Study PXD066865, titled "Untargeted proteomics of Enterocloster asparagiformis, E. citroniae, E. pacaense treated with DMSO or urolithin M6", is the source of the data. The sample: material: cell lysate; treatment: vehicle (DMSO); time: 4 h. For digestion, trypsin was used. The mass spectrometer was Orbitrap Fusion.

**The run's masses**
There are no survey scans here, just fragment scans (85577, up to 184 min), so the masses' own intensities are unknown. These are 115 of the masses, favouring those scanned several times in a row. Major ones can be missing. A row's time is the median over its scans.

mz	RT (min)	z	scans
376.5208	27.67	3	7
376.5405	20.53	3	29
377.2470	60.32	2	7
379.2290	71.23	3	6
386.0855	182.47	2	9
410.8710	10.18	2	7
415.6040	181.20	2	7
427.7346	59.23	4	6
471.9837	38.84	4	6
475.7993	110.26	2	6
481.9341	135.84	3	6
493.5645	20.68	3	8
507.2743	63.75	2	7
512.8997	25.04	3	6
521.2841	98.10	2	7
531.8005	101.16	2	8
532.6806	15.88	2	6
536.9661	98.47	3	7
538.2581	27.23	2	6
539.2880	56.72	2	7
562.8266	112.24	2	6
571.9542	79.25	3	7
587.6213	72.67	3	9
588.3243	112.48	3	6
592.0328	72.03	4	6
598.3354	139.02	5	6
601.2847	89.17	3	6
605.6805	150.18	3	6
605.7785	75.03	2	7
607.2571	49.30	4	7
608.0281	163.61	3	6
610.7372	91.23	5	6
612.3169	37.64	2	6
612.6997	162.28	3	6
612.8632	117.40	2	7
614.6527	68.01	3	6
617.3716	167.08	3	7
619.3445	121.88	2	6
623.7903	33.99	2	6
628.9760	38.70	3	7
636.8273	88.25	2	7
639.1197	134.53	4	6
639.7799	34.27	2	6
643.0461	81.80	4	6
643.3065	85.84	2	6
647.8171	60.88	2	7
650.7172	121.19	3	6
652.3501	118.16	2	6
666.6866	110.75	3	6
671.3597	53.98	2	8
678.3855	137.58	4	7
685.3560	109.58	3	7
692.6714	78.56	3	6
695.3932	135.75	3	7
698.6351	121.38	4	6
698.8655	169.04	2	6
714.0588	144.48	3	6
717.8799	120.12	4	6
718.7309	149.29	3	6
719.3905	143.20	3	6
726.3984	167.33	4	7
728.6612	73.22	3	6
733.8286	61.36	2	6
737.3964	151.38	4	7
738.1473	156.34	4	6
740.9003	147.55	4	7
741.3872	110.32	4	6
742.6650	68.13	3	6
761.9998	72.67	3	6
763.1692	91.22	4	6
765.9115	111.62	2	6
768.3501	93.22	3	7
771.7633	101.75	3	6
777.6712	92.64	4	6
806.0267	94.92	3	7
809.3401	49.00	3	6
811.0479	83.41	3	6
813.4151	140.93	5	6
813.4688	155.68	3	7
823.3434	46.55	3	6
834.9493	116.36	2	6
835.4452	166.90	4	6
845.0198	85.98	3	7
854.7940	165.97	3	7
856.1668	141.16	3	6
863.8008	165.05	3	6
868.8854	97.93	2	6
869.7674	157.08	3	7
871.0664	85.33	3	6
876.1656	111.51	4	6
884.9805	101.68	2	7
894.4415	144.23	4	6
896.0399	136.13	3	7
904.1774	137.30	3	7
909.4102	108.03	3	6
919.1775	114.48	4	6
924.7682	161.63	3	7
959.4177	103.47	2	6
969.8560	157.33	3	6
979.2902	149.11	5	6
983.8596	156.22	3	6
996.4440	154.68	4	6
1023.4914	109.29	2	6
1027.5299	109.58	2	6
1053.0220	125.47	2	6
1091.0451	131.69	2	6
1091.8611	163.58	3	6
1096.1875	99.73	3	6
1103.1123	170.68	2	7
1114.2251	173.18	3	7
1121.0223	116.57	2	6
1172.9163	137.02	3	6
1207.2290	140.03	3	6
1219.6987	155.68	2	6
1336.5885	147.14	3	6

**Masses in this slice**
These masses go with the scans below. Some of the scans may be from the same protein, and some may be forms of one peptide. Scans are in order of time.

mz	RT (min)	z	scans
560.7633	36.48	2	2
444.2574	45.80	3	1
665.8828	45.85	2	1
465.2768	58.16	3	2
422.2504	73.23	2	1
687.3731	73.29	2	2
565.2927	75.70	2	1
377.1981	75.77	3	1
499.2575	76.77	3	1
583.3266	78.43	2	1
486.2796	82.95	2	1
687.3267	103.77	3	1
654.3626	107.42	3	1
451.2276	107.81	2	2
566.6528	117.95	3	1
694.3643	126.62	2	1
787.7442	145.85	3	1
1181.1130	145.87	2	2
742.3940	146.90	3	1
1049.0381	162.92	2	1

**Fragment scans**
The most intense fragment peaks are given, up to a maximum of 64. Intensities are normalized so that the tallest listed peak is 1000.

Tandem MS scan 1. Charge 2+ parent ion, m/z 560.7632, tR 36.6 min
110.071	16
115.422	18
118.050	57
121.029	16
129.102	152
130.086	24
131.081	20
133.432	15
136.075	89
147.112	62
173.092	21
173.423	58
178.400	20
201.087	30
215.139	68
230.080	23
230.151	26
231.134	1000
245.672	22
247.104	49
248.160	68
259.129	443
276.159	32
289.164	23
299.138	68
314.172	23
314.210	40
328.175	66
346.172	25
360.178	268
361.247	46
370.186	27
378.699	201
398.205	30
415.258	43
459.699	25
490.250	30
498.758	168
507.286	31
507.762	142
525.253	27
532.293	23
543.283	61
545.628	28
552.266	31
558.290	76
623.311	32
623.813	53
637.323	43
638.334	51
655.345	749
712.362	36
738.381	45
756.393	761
Interpretation: unknown

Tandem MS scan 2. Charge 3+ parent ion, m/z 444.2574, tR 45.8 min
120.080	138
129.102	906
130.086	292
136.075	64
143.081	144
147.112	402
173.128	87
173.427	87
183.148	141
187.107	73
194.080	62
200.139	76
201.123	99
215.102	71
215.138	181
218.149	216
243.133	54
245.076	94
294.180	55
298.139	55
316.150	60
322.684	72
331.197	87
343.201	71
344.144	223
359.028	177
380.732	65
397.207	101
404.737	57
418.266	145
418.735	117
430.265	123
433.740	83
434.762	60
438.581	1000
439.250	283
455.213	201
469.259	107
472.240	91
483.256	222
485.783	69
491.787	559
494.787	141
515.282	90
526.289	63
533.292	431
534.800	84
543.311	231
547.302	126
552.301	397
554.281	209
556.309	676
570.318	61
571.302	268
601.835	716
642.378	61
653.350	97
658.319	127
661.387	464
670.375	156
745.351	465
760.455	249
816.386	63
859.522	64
Interpretation: KVDEVVKDSIAK (confident, 99%)
Peaks accounted for:
* 438.581 = parent-NH3+++
* 129.102 = y1-H2O
* 601.835 = y11++
* 661.387 = y6
* 533.292 = y5
* 147.112 = y1
* 552.301 = y10++
* 130.086 = y1-NH3
* 571.302 = b5
* 760.455 = y7
* 543.311 = a5
* 344.144 = internal VDE
* 218.149 = y2
* 554.281 = b5-NH3
* 455.213 = b4-NH3
* 670.375 = b6
* 418.266 = y4
* 494.787 = y9++
* 430.265 = y8++
* 201.123 = y2-NH3
* 653.350 = b6-NH3
* 245.076 = internal DE
* 472.240 = b4
* 515.282 = y5-H2O
* 331.197 = y6++
* 200.139 = y2-H2O
* 187.107 = internal VD-CO
* 322.684 = y6-NH3++
* 343.201 = b3
* 215.102 = internal VD
* 485.783 = y9-H2O++
* 380.732 = y7++
* 859.522 = y8
* 642.378 = a6
* 316.150 = internal DSI
* 298.139 = internal DSI-H2O

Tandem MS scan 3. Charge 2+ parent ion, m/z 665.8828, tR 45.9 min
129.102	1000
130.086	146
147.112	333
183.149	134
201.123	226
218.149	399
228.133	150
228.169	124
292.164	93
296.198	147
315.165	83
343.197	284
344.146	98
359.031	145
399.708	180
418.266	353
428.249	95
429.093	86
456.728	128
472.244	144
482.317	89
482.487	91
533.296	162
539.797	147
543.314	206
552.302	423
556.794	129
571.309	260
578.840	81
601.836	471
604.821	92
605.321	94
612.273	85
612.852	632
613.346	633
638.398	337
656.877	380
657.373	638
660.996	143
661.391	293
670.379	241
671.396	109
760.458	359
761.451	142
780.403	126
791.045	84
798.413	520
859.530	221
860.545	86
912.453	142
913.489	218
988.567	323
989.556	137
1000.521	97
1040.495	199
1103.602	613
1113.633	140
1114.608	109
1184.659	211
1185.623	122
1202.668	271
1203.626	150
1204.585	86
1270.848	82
The same neutral mass as scan 2, in a different charge state and at about the same time. The peaks in common include scan 2's y2, y4, y5, y6, y7, y8, y10++ and y11++.
Interpretation: KVDEVVKDSIAK (confident, 99%)
Peaks accounted for:
* 129.102 = y1-H2O
* 657.373 = parent-NH3++
* 1103.602 = y10
* 601.836 = y11++
* 552.302 = y10++
* 218.149 = y2
* 656.877 = parent-H2O++
* 760.458 = y7
* 418.266 = y4
* 147.112 = y1
* 988.567 = y9
* 661.391 = y6
* 343.197 = b3
* 1202.668 = y11
* 571.309 = b5
* 670.379 = b6
* 201.123 = y2-NH3
* 859.530 = y8
* 913.489 = b8
* 1184.659 = b11
* 543.314 = a5
* 533.296 = y5
* 130.086 = y1-NH3
* 472.244 = b4
* 1113.633 = b10
* 228.169 = b2
* 1185.623 = y11-NH3
* 344.146 = internal VDE
* 1000.521 = b9

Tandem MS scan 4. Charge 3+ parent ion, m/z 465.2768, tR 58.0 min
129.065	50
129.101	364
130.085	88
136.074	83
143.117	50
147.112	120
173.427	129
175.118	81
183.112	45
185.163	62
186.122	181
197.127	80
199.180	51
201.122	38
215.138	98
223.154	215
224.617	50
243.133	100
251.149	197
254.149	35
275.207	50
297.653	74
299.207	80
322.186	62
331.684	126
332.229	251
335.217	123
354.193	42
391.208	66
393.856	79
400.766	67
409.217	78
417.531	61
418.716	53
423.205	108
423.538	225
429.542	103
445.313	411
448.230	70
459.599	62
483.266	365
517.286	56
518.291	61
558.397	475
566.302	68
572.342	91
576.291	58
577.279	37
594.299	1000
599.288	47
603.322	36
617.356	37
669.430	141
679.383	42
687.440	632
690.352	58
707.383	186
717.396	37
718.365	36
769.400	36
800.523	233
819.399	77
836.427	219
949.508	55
Interpretation: HIASGQIEILGKK (confident, 99%)
Peaks accounted for:
* 594.299 = b6
* 687.440 = y6
* 558.397 = y5
* 445.313 = y4
* 129.101 = y1-H2O
* 332.229 = y3
* 800.523 = y7
* 836.427 = b8
* 223.154 = a2
* 251.149 = b2
* 707.383 = b7
* 186.122 = internal GK
* 669.430 = y6-H2O
* 335.217 = y6-H2O++
* 147.112 = y1
* 243.133 = internal IE
* 215.138 = internal IE-CO
* 572.342 = y11++
* 130.085 = y1-NH3
* 299.207 = internal LGK
* 409.217 = b4
* 819.399 = b8-NH3
* 297.653 = b6++
* 448.230 = b5-H2O
* 566.302 = a6
* 400.766 = y7++
* 391.208 = b4-H2O
* 459.599 = parent-NH3+++
* 322.186 = b3
* 576.291 = b6-H2O
* 690.352 = b7-NH3
* 949.508 = b9
* 418.716 = b8++
* 275.207 = y2
* 224.617 = b5-H2O++
* 354.193 = b7++
* 679.383 = a7
* 577.279 = b6-NH3

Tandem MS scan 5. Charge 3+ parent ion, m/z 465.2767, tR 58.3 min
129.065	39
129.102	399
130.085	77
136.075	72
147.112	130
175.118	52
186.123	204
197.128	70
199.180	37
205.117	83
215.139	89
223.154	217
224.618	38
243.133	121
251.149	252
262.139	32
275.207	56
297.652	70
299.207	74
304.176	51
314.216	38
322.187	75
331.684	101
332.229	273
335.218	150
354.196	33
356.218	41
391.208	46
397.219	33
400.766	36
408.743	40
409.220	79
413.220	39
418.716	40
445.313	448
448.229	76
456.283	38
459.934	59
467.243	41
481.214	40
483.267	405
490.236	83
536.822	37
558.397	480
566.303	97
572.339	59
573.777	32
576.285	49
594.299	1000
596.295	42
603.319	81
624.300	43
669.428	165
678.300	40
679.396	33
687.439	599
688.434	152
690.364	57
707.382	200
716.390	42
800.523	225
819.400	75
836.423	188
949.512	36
Same precursor as scan 4 and at about the same time. Recurring here: scan 4's y2, y3, y4, y5, y6, y7, y7++ and y11++.
Interpretation: HIASGQIEILGKK (confident, 99%)
Peaks accounted for:
* 594.299 = b6
* 687.439 = y6
* 558.397 = y5
* 445.313 = y4
* 129.102 = y1-H2O
* 332.229 = y3
* 251.149 = b2
* 800.523 = y7
* 223.154 = a2
* 186.123 = internal GK
* 707.382 = b7
* 836.423 = b8
* 669.428 = y6-H2O
* 335.218 = y6-H2O++
* 147.112 = y1
* 243.133 = internal IE
* 566.303 = a6
* 215.139 = internal IE-CO
* 409.220 = b4
* 130.085 = y1-NH3
* 448.229 = b5-H2O
* 819.400 = b8-NH3
* 322.187 = b3
* 299.207 = internal LGK
* 297.652 = b6++
* 572.339 = y11++
* 275.207 = y2
* 304.176 = b3-H2O
* 576.285 = b6-H2O
* 391.208 = b4-H2O
* 356.218 = internal IEI
* 418.716 = b8++
* 224.618 = b5-H2O++
* 314.216 = y3-H2O
* 456.283 = y8-NH3++
* 536.822 = y10++
* 400.766 = y7++
* 949.512 = b9
* 354.196 = b7++

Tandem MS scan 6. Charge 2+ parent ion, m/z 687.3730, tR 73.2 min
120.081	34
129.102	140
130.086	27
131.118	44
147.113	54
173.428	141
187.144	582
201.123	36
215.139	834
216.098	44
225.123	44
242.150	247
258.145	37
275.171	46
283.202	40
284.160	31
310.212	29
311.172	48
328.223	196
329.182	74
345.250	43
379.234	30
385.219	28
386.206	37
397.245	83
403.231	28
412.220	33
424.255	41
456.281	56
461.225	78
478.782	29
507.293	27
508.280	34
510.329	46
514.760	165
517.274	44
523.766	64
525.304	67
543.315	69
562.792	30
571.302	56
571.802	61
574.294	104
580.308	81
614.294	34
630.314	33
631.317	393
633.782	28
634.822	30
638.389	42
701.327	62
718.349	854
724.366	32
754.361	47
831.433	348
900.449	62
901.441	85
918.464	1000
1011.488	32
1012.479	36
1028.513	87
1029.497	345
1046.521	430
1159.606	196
Interpretation: TLIQSLSGGNQQK (confident, 99%)
Peaks accounted for:
* 918.464 = y9
* 718.349 = y7
* 215.139 = b2
* 187.144 = a2
* 1046.521 = y10
* 631.317 = y6
* 831.433 = y8
* 1029.497 = y10-NH3
* 242.150 = internal IQ
* 328.223 = b3
* 1159.606 = y11
* 514.760 = y10-H2O++
* 129.102 = y1-H2O
* 574.294 = y5
* 1028.513 = y10-H2O
* 901.441 = y9-NH3
* 580.308 = y11++
* 329.182 = internal IQS
* 543.315 = b5
* 525.304 = b5-H2O
* 523.766 = y10++
* 900.449 = y9-H2O
* 701.327 = y7-NH3
* 571.802 = y11-H2O++ M+1
* 456.281 = b4
* 571.302 = y11-H2O++
* 147.113 = y1
* 311.172 = internal IQS-H2O
* 275.171 = y2
* 517.274 = y4
* 216.098 = internal QS
* 638.389 = b6-H2O
* 258.145 = y2-NH3
* 386.206 = y3-NH3
* 201.123 = internal SL
* 614.294 = y6-NH3
* 310.212 = b3-H2O
* 385.219 = y3-H2O
* 403.231 = y3
* 130.086 = y1-NH3

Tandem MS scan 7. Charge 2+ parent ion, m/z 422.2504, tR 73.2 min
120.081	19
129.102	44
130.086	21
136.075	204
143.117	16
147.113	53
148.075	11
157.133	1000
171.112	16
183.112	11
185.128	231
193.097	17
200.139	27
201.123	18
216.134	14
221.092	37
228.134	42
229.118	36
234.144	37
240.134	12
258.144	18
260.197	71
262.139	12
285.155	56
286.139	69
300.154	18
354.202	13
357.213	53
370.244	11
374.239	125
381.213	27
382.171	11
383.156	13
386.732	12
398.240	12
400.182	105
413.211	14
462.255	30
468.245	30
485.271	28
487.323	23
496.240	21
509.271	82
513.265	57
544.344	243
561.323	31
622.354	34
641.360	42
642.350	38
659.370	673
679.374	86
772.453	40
Interpretation: ALDGINLK (confident, 99%)
Peaks accounted for:
* 157.133 = a2
* 659.370 = y6
* 544.344 = y5
* 185.128 = b2
* 374.239 = y3
* 400.182 = internal DGIN
* 679.374 = b7-H2O
* 260.197 = y2
* 286.139 = internal LDG
* 285.155 = internal GIN
* 147.113 = y1
* 357.213 = y3-NH3
* 129.102 = y1-H2O
* 641.360 = y6-H2O
* 228.134 = internal IN
* 772.453 = y7
* 642.350 = y6-NH3
* 229.118 = internal LD
* 200.139 = internal IN-CO
* 487.323 = y4
* 130.086 = y1-NH3
* 300.154 = b3
* 201.123 = internal LD-CO
* 171.112 = internal GI
* 143.117 = internal GI-CO
* 398.240 = internal GINL
* 386.732 = y7++

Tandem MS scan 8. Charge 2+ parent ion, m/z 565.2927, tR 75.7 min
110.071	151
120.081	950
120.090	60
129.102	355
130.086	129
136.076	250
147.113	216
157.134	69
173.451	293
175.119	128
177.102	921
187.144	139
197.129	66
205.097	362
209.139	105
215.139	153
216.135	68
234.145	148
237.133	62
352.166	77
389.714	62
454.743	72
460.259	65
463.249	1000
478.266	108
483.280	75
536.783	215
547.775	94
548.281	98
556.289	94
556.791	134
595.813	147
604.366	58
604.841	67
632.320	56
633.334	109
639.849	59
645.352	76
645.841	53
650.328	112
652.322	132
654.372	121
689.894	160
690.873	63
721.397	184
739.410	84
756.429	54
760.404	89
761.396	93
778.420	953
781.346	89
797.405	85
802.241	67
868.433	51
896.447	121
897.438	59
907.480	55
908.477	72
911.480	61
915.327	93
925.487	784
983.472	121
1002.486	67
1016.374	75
Interpretation: GFFGSRPFSK (confident, 99%)
Peaks accounted for:
* 463.249 = y8++
* 778.420 = y7
* 120.081 = imm. F
* 177.102 = a2
* 925.487 = y8
* 205.097 = b2
* 129.102 = y1-H2O
* 147.113 = y1
* 536.783 = y9++
* 721.397 = y6
* 234.145 = y2
* 652.322 = b6
* 130.086 = y1-NH3
* 983.472 = b9
* 896.447 = b8
* 478.266 = y4
* 556.289 = parent-H2O++
* 761.396 = y7-NH3
* 760.404 = y7-H2O
* 352.166 = b3
* 216.135 = y2-H2O
* 460.259 = y4-H2O
* 389.714 = y7++
* 907.480 = y8-H2O

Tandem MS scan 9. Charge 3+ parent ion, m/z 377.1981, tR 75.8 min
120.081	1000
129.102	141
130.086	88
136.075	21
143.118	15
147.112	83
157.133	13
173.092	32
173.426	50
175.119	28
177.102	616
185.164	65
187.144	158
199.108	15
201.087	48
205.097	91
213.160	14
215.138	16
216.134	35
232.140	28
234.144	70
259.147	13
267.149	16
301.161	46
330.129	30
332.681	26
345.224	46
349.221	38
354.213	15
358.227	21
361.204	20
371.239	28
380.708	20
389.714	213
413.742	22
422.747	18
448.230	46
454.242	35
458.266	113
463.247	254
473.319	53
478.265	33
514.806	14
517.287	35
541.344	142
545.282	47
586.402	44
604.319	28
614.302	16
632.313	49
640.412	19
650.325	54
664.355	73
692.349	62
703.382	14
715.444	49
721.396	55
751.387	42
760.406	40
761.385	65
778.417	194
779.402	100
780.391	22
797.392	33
Same neutral mass as scan 8, in a different charge state and at about the same time. The peaks in common include scan 8's b2, y1, y2, y4, y6, y7, y7++ and y8++.
Interpretation: GFFGSRPFSK (confident, 99%)
Peaks accounted for:
* 120.081 = imm. F
* 177.102 = a2
* 463.247 = y8++
* 389.714 = y7++
* 778.417 = y7
* 129.102 = y1-H2O
* 205.097 = b2
* 130.086 = y1-NH3
* 147.112 = y1
* 234.144 = y2
* 761.385 = y7-NH3
* 721.396 = y6
* 448.230 = internal FGSR
* 301.161 = internal GSR
* 760.406 = y7-H2O
* 216.134 = y2-H2O
* 454.242 = y8-H2O++
* 478.265 = y4
* 361.204 = y6++
* 380.708 = y7-H2O++
* 703.382 = y6-H2O

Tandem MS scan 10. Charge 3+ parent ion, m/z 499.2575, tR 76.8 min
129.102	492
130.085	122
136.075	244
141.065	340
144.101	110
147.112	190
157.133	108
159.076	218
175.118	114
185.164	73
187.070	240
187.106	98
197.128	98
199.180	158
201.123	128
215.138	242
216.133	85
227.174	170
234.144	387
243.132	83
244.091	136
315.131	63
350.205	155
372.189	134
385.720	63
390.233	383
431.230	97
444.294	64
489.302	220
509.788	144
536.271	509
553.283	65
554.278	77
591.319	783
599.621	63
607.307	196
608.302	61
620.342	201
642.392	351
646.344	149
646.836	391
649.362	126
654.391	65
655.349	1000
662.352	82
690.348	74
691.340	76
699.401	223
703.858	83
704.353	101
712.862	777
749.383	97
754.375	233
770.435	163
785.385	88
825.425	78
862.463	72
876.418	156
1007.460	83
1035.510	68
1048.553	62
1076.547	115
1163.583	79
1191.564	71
Interpretation: ADQYRLEMVGVSK (confident, 99%)
Peaks accounted for:
* 655.349 = y11++
* 591.319 = y10++
* 712.862 = y12++
* 129.102 = y1-H2O
* 646.836 = y11-NH3++
* 234.144 = y2
* 390.233 = y4
* 136.075 = imm. Y
* 215.138 = internal LE-CO
* 187.070 = b2
* 489.302 = y5
* 159.076 = a2
* 620.342 = y6
* 147.112 = y1
* 876.418 = b7
* 646.344 = y11-H2O++
* 509.788 = y9++
* 244.091 = internal DQ
* 130.085 = y1-NH3
* 704.353 = y12-NH3++
* 187.106 = y4-NH3++
* 749.383 = y7
* 216.133 = y2-H2O
* 243.132 = internal LE
* 703.858 = y12-H2O++
* 1007.460 = b8
* 862.463 = y8
* 315.131 = b3

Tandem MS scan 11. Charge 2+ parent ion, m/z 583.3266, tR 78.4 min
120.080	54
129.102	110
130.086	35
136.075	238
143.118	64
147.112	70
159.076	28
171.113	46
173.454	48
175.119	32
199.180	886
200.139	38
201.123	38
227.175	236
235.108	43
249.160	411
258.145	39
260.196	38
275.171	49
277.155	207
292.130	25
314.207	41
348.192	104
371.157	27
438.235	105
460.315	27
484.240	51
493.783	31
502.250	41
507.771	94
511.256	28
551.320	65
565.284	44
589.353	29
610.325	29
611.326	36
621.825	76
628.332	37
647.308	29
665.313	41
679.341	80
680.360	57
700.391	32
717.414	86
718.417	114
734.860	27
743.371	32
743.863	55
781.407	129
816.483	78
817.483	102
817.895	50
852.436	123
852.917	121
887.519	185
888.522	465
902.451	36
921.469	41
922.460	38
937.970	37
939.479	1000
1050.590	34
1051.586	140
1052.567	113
Interpretation: IISATELYQK (confident, 99%)
Peaks accounted for:
* 939.479 = y8
* 199.180 = a2
* 136.075 = imm. Y
* 227.175 = b2
* 781.407 = y6
* 1052.567 = y9
* 129.102 = y1-H2O
* 438.235 = y3
* 147.112 = y1
* 551.320 = y4
* 680.360 = y5
* 275.171 = y2
* 921.469 = y8-H2O
* 314.207 = b3
* 258.145 = y2-NH3
* 201.123 = internal IS
* 130.086 = y1-NH3
* 159.076 = internal SA
* 292.130 = internal YQ
Apparently also in the isolation window: IYAVQETVIK, 2+, precursor 582.34. Ions: y2 260.196, b2 277.155, b3 348.192, y4 460.315, y5 589.353, y6 717.414, y7 816.483, y8 887.519

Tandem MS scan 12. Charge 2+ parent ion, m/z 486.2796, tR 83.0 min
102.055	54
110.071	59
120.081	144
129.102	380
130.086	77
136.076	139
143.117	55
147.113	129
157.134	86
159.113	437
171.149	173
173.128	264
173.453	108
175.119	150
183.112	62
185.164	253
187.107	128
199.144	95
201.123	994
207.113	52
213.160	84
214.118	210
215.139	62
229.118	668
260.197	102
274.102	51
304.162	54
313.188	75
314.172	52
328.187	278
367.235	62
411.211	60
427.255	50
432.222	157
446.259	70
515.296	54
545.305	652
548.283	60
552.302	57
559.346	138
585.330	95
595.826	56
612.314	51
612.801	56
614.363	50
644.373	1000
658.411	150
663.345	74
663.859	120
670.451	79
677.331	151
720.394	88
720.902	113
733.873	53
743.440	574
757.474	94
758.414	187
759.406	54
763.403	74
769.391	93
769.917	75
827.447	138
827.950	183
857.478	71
Interpretation: DLVVLQER (confident, 99%)
Peaks accounted for:
* 644.373 = y5
* 201.123 = a2
* 229.118 = b2
* 545.305 = y4
* 743.440 = y6
* 328.187 = b3
* 185.164 = internal LV-CO
* 171.149 = internal VV-CO
* 432.222 = y3
* 175.119 = y1
* 199.144 = internal VV
* 213.160 = internal LV
* 304.162 = y2
* 102.055 = imm. E
* 427.255 = b4

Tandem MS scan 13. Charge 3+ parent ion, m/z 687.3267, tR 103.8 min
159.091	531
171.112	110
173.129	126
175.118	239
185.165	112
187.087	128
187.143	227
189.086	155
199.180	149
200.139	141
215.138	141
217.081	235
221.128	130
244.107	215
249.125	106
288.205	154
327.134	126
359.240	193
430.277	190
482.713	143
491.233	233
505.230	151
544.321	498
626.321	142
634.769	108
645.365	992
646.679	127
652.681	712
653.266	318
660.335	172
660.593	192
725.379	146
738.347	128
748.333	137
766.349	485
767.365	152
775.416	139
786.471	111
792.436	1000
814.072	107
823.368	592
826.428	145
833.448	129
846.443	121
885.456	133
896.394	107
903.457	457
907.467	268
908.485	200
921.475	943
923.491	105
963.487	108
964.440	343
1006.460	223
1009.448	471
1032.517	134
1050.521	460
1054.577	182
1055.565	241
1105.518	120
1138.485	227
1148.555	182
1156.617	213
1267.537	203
Interpretation: ANSHQDIGWEEFTNAAIR at M+1 (confident, 99%)
Peaks accounted for:
* 792.436 = y7
* 645.365 = y6
* 921.475 = y8
* 823.368 = b8
* 159.091 = imm. W
* 544.321 = y5
* 766.349 = b7
* 1009.448 = b9
* 1050.521 = y9
* 903.457 = y8-H2O
* 653.266 = b6
* 175.118 = y1
* 1138.485 = b10
* 244.107 = internal GW
* 1267.537 = b11
* 359.240 = y3
* 430.277 = y4
* 288.205 = y2
* 505.230 = b9++
* 775.416 = y7-NH3
* 748.333 = b7-H2O
* 1032.517 = y9-H2O
* 221.128 = internal FT-CO
* 327.134 = b6++
* 171.112 = internal IG
* 249.125 = internal FT

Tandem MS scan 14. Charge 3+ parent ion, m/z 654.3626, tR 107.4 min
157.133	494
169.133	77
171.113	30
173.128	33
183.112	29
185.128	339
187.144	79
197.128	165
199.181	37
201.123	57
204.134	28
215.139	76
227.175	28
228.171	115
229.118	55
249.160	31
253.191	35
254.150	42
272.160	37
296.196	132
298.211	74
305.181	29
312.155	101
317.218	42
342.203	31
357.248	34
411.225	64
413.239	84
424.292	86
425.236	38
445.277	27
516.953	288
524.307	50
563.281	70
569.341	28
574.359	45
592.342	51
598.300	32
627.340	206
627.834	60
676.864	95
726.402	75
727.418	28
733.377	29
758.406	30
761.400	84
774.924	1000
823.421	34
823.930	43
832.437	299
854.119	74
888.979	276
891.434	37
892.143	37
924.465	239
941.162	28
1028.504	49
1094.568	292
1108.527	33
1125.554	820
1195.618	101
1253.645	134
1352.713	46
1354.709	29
Interpretation: ALLDPVVKPGSYEFQGIK (confident, 99%)
Peaks accounted for:
* 774.924 = y14++
* 1125.554 = y10
* 157.133 = a2
* 185.128 = b2
* 832.437 = y15++
* 888.979 = y16++
* 197.128 = internal PV
* 1253.645 = y11
* 296.196 = internal PVV
* 228.171 = internal VK
* 312.155 = internal DPV
* 676.864 = y12++
* 424.292 = internal PVVK
* 413.239 = b4
* 169.133 = internal PV-CO
* 726.402 = y13++
* 298.211 = b3
* 563.281 = y10++
* 411.225 = internal DPVV
* 201.123 = internal LD-CO
* 229.118 = internal LD
* 592.342 = y5
* 1028.504 = y9
* 1352.713 = y12
* 823.930 = y15-NH3++
* 317.218 = y3
* 425.236 = internal LDPV
* 199.181 = internal LL-CO
* 1108.527 = y10-NH3
* 342.203 = internal LLD
* 171.113 = internal GI
* 227.175 = internal LL
* 445.277 = y4

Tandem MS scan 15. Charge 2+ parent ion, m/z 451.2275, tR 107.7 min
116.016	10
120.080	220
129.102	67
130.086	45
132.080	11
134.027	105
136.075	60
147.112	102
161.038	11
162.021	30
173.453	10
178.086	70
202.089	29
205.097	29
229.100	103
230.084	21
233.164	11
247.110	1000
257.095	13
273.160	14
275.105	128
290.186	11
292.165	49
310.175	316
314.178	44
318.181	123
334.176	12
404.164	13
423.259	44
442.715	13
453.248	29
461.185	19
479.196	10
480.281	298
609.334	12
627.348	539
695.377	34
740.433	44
Interpretation: C[+58.0055]LFGIYK (fairly confident, 90%)
Peaks accounted for:
* 247.110 = a2
* 627.348 = y5
* 310.175 = y2
* 480.281 = y4
* 120.080 = imm. F
* 275.105 = b2
* 318.181 = internal LFG
* 134.027 = a1
* 147.112 = y1
* 129.102 = y1-H2O
* 136.075 = imm. Y
* 292.165 = y2-H2O
* 130.086 = y1-NH3
* 314.178 = y5++
* 740.433 = y6
* 423.259 = y3
* 205.097 = internal FG
* 461.185 = b4-H2O
* 257.095 = b2-H2O
* 404.164 = b3-H2O
* 442.715 = parent-NH3++
* 334.176 = internal GIY
* 479.196 = b4

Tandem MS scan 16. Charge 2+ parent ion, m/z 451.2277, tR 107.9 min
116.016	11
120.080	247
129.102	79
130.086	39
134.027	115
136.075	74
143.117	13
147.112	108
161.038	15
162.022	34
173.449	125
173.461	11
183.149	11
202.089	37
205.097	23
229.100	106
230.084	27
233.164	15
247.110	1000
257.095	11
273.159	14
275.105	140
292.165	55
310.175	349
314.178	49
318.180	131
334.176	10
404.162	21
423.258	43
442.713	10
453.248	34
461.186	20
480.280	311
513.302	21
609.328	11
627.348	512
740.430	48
Same precursor as scan 15 and at about the same time. Recurring here: scan 15's b2, y1, y2, y3, y4, y5, y5++ and y6.
Interpretation: C[+58.0055]LFGIYK (fairly confident, 90%)
Peaks accounted for:
* 247.110 = a2
* 627.348 = y5
* 310.175 = y2
* 480.280 = y4
* 120.080 = imm. F
* 275.105 = b2
* 318.180 = internal LFG
* 134.027 = a1
* 147.112 = y1
* 129.102 = y1-H2O
* 136.075 = imm. Y
* 292.165 = y2-H2O
* 314.178 = y5++
* 740.430 = y6
* 423.258 = y3
* 130.086 = y1-NH3
* 205.097 = internal FG
* 404.162 = b3-H2O
* 461.186 = b4-H2O
* 257.095 = b2-H2O
* 334.176 = internal GIY
* 442.713 = parent-NH3++

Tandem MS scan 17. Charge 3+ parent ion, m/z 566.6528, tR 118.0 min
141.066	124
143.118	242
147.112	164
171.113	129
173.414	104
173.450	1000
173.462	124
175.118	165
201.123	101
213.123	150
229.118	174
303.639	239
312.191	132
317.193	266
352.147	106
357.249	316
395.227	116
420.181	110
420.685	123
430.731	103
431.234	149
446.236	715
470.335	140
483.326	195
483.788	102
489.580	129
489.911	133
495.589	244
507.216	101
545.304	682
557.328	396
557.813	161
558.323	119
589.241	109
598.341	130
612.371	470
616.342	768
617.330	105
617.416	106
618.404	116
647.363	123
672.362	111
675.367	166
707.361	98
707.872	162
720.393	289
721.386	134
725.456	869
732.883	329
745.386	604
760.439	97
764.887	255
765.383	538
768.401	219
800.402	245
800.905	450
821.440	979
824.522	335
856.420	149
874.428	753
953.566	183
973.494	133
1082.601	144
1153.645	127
Interpretation: KVVGVEIVEEAVEAAR (confident, 99%)
Peaks accounted for:
* 725.456 = b7
* 616.342 = y6
* 874.428 = y8
* 446.236 = y4
* 545.304 = y5
* 745.386 = y7
* 612.371 = b6
* 824.522 = b8
* 317.193 = y3
* 143.118 = internal AV-CO
* 483.326 = b5
* 953.566 = b9
* 229.118 = internal VE
* 175.118 = y1
* 856.420 = y8-H2O
* 1082.601 = b10
* 973.494 = y9
* 171.113 = internal AV
* 1153.645 = b11
* 201.123 = internal VE-CO

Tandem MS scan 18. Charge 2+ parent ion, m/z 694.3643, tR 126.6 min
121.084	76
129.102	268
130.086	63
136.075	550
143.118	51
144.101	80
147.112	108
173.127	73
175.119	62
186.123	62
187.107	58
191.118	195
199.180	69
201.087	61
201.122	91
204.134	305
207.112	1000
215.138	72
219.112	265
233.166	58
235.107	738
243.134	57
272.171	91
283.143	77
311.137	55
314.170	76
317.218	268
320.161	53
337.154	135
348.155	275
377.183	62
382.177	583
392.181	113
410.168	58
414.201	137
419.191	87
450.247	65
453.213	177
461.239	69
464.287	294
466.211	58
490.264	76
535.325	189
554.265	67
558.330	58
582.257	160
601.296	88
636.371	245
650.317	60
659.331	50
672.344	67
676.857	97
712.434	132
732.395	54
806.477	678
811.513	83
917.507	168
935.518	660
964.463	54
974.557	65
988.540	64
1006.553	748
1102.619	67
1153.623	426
Interpretation: AYFAELGTAFLGK (confident, 99%)
Peaks accounted for:
* 207.112 = a2
* 1006.553 = y10
* 235.107 = b2
* 806.477 = y8
* 935.518 = y9
* 382.177 = b3
* 136.075 = imm. Y
* 1153.623 = y11
* 204.134 = y2
* 464.287 = y4
* 348.155 = internal FAE
* 317.218 = y3
* 129.102 = y1-H2O
* 219.112 = internal FA
* 636.371 = y6
* 191.118 = internal FA-CO
* 535.325 = y5
* 453.213 = b4
* 917.507 = y9-H2O
* 582.257 = b5
* 147.112 = y1
* 283.143 = internal YF-CO
* 314.170 = internal AEL
* 215.138 = internal EL-CO
* 461.239 = internal FAEL
* 988.540 = y10-H2O
* 130.086 = y1-NH3
* 377.183 = internal GTAF
* 186.123 = y2-H2O
* 201.087 = internal AE
* 187.107 = y2-NH3
* 243.134 = internal EL
* 311.137 = internal YF
* 320.161 = internal TAF

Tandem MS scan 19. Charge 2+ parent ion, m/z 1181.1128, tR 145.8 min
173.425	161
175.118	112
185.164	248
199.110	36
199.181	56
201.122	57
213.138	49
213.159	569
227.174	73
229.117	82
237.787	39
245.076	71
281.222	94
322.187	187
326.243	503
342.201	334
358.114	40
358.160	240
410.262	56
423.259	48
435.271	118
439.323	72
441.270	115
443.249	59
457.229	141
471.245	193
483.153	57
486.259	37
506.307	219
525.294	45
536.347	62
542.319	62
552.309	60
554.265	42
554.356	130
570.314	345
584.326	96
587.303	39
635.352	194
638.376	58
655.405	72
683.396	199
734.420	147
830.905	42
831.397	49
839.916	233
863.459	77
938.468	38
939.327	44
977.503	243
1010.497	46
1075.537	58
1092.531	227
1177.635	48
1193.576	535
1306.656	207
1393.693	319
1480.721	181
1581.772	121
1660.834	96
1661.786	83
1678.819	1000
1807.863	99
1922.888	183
Interpretation: LVILDEPTSSLTDNEVEALFR (confident, 99%)
Peaks accounted for:
* 1678.819 = y15
* 213.159 = b2
* 1193.576 = y10
* 326.243 = b3
* 342.201 = internal ILD
* 1393.693 = y12
* 185.164 = a2
* 977.503 = y8
* 358.160 = internal LDE
* 839.916 = y15++
* 1092.531 = y9
* 506.307 = y4
* 1306.656 = y11
* 683.396 = b6
* 635.352 = y5
* 471.245 = internal ILDE
* 322.187 = y2
* 1922.888 = y17
* 1480.721 = y13
* 734.420 = y6
* 554.356 = b5
* 1581.772 = y14
* 435.271 = y3
* 441.270 = internal VILD
* 175.118 = y1
* 1807.863 = y16
* 1661.786 = y15-NH3
* 229.117 = internal LD
* 863.459 = y7
* 227.174 = internal IL
* 439.323 = b4
* 655.405 = a6
* 245.076 = internal DE
* 536.347 = b5-H2O
* 201.122 = internal SL
* 199.181 = internal IL-CO
* 831.397 = y15-NH3++
* 830.905 = y15-H2O++
* 587.303 = internal PTSSLT

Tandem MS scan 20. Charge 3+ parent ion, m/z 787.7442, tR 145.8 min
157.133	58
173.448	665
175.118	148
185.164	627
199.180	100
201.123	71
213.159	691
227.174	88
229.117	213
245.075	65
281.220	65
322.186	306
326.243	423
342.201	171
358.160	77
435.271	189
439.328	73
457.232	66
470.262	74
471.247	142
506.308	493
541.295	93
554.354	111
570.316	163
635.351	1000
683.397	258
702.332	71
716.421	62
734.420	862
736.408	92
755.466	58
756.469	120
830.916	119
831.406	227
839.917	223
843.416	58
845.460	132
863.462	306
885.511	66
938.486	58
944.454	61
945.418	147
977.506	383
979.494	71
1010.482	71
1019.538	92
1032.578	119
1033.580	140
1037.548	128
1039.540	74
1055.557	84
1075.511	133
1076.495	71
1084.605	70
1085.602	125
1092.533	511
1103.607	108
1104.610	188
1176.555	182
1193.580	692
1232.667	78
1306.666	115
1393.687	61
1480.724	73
Same neutral mass as scan 19, in a different charge state and at about the same time. Shared peaks include that scan's y7, y8, y9, y10, y11, y12, y13 and y15++.
Interpretation: LVILDEPTSSLTDNEVEALFR (confident, 99%)
Peaks accounted for:
* 635.351 = y5
* 734.420 = y6
* 1193.580 = y10
* 213.159 = b2
* 185.164 = a2
* 1092.533 = y9
* 506.308 = y4
* 326.243 = b3
* 977.506 = y8
* 863.462 = y7
* 322.186 = y2
* 683.397 = b6
* 831.406 = y15-NH3++
* 839.917 = y15++
* 229.117 = internal LD
* 435.271 = y3
* 1176.555 = y10-NH3
* 342.201 = internal ILD
* 175.118 = y1
* 471.247 = internal ILDE
* 1075.511 = y9-NH3
* 1037.548 = b10-H2O
* 830.916 = y15-H2O++
* 1306.666 = y11
* 554.354 = b5
* 199.180 = internal IL-CO
* 227.174 = internal IL
* 1055.557 = b10
* 358.160 = internal LDE
* 1480.724 = y13
* 439.328 = b4
* 201.123 = internal SL
* 245.075 = internal DE
* 1393.687 = y12

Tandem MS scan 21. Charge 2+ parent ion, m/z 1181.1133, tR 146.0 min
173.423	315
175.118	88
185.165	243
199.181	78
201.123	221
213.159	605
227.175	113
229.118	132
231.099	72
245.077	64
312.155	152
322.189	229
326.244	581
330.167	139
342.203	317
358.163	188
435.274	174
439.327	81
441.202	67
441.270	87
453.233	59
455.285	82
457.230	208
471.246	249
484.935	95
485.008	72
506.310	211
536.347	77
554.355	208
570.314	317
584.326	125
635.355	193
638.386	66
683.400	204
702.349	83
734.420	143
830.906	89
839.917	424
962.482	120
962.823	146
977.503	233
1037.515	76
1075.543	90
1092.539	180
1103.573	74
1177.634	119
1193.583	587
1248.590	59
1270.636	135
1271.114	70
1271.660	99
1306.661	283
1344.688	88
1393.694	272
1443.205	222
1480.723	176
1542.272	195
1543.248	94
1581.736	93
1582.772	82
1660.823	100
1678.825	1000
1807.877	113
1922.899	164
Same precursor as scan 19 and at about the same time. The peaks in common include that scan's y10, y11, y12, y13, y15, y15++, y16 and y17.
Interpretation: LVILDEPTSSLTDNEVEALFR (confident, 99%)
Peaks accounted for:
* 1678.825 = y15
* 213.159 = b2
* 1193.583 = y10
* 326.244 = b3
* 839.917 = y15++
* 342.203 = internal ILD
* 1306.661 = y11
* 1393.694 = y12
* 471.246 = internal ILDE
* 185.165 = a2
* 977.503 = y8
* 322.189 = y2
* 201.123 = internal SL
* 506.310 = y4
* 554.355 = b5
* 683.400 = b6
* 635.355 = y5
* 358.163 = internal LDE
* 1092.539 = y9
* 1480.723 = y13
* 435.274 = y3
* 1922.899 = y17
* 312.155 = internal LTD-H2O
* 734.420 = y6
* 330.167 = internal LTD
* 229.118 = internal LD
* 1807.877 = y16
* 227.175 = internal IL
* 1660.823 = y15-H2O
* 830.906 = y15-H2O++
* 175.118 = y1
* 441.270 = internal VILD
* 439.327 = b4
* 199.181 = internal IL-CO
* 536.347 = b5-H2O
* 245.077 = internal DE

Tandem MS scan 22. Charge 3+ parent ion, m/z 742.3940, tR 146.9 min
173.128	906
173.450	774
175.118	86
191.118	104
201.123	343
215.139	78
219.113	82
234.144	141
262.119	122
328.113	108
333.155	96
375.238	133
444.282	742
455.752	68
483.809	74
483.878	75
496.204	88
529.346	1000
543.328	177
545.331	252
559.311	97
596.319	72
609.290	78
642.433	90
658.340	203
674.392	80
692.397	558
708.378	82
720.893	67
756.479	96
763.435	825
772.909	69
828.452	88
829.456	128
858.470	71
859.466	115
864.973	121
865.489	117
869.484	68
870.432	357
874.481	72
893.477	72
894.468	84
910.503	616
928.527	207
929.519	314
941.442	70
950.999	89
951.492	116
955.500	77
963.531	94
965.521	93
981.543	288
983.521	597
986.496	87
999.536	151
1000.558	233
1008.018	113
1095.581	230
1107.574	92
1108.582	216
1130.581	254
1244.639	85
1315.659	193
Interpretation: KVFPAPDDIFNAFAFTPLSK (confident, 99%)
Peaks accounted for:
* 173.128 = internal LS-CO
* 763.435 = y7
* 444.282 = y4
* 910.503 = y8
* 983.521 = b9
* 692.397 = y6
* 870.432 = b8
* 201.123 = internal LS
* 981.543 = y9
* 1130.581 = b10
* 545.331 = y5
* 1095.581 = y10
* 658.340 = b12++
* 1315.659 = b12
* 543.328 = b5
* 234.144 = y2
* 375.238 = b3
* 262.119 = internal FN
* 328.113 = internal PDD
* 191.118 = internal AF-CO
* 333.155 = internal FNA
* 963.531 = y9-H2O
* 965.521 = b9-H2O
* 496.204 = internal PAPDD
* 1244.639 = b11
* 219.113 = internal AF
* 674.392 = y6-H2O
* 609.290 = internal PAPDDI
* 893.477 = y8-NH3
* 455.752 = y8++

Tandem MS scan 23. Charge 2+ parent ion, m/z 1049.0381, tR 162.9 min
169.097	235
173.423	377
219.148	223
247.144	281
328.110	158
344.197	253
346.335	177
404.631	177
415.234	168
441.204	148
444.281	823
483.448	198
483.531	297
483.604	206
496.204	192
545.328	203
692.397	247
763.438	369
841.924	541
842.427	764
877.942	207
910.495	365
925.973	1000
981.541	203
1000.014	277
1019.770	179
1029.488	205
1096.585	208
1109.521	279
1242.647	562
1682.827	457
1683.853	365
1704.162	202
Against scan 22, this peptide measures about 128.10 Da lighter. Recurring here: that scan's y4, y5, y6, y7, y8 and y9. Moved by the same mass: that scan's b3 to 247.144 (b2 here), b5 to 415.234 (b4 here).
Interpretation: VFPAPDDIFNAFAFTPLSK (confident, 99%)
Peaks accounted for:
* 925.973 = y17++
* 444.281 = y4
* 842.427 = y15++ M+1
* 1242.647 = y11
* 841.924 = y15++
* 1682.827 = y15
* 763.438 = y7
* 910.495 = y8
* 247.144 = b2
* 344.197 = b3
* 692.397 = y6
* 169.097 = internal PA
* 219.148 = a2
* 981.541 = y9
* 545.328 = y5
* 496.204 = internal PAPDD
* 415.234 = b4

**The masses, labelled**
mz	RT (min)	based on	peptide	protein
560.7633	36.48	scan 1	unlabelled	-
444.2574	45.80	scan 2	KVDEVVKDSIAK	Ribose/galactose/methyl galactoside import ATP-binding protein (A0AA41K497)
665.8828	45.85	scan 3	KVDEVVKDSIAK	Ribose/galactose/methyl galactoside import ATP-binding protein (A0AA41K497)
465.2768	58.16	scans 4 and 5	HIASGQIEILGKK	Ribose/galactose/methyl galactoside import ATP-binding protein (A0AA41K497)
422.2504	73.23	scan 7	ALDGINLK	Ribose/galactose/methyl galactoside import ATP-binding protein (A0AA41K497)
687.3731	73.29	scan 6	TLIQSLSGGNQQK	Ribose/galactose/methyl galactoside import ATP-binding protein (A0AA41K497)
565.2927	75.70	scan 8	GFFGSRPFSK	ung
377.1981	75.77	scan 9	GFFGSRPFSK	ung
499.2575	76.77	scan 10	ADQYRLEMVGVSK	Ribose/galactose/methyl galactoside import ATP-binding protein (A0AA41K497)
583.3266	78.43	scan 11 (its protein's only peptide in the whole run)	IISATELYQK	Transcriptional regulatory protein, C-terminal domain protein (C0D9R0) (rests on one peptide)
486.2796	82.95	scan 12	DLVVLQER	rumA
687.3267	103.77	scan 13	ANSHQDIGWEEFTNAAIR at M+1	ung
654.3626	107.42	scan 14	ALLDPVVKPGSYEFQGIK	rumA
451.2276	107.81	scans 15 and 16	C[+58.0055]LFGIYK	Ribose/galactose/methyl galactoside import ATP-binding protein (A0AA41K497)
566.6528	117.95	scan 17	KVVGVEIVEEAVEAAR	rumA
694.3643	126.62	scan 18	AYFAELGTAFLGK	rumA
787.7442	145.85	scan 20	LVILDEPTSSLTDNEVEALFR	Ribose/galactose/methyl galactoside import ATP-binding protein (A0AA41K497)
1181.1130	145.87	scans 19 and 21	LVILDEPTSSLTDNEVEALFR	Ribose/galactose/methyl galactoside import ATP-binding protein (A0AA41K497)
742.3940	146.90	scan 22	KVFPAPDDIFNAFAFTPLSK	ung
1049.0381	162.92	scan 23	VFPAPDDIFNAFAFTPLSK	ung

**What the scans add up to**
- Scans 2, 3, 4, 5, 6, 7, 10, 15, 16, 19, 20 and 21: 7 peptides of Ribose/galactose/methyl galactoside import ATP-binding protein (GPL26_02885, A0AA41K497, Enterocloster citroniae). These scans cover residues 2-14, 21-28, 51-57, 167-187, 312-324, 378-389 and 399-411 of its 516 residues.
- Scans 8, 9, 13, 22 and 23: 4 peptides of Uracil-DNA glycosylase (ung, C0D5A1, [Clostridium] asparagiforme). These scans cover residues 36-55, 132-149 and 195-204 of its 224 residues.
- Scans 12, 14, 17 and 18: 4 peptides of 23S rRNA (Uracil-5-)-methyltransferase RumA (rumA, C0CZF7, [Clostridium] asparagiforme). These scans cover residues 101-118, 178-190, 342-357 and 427-434 of its 467 residues.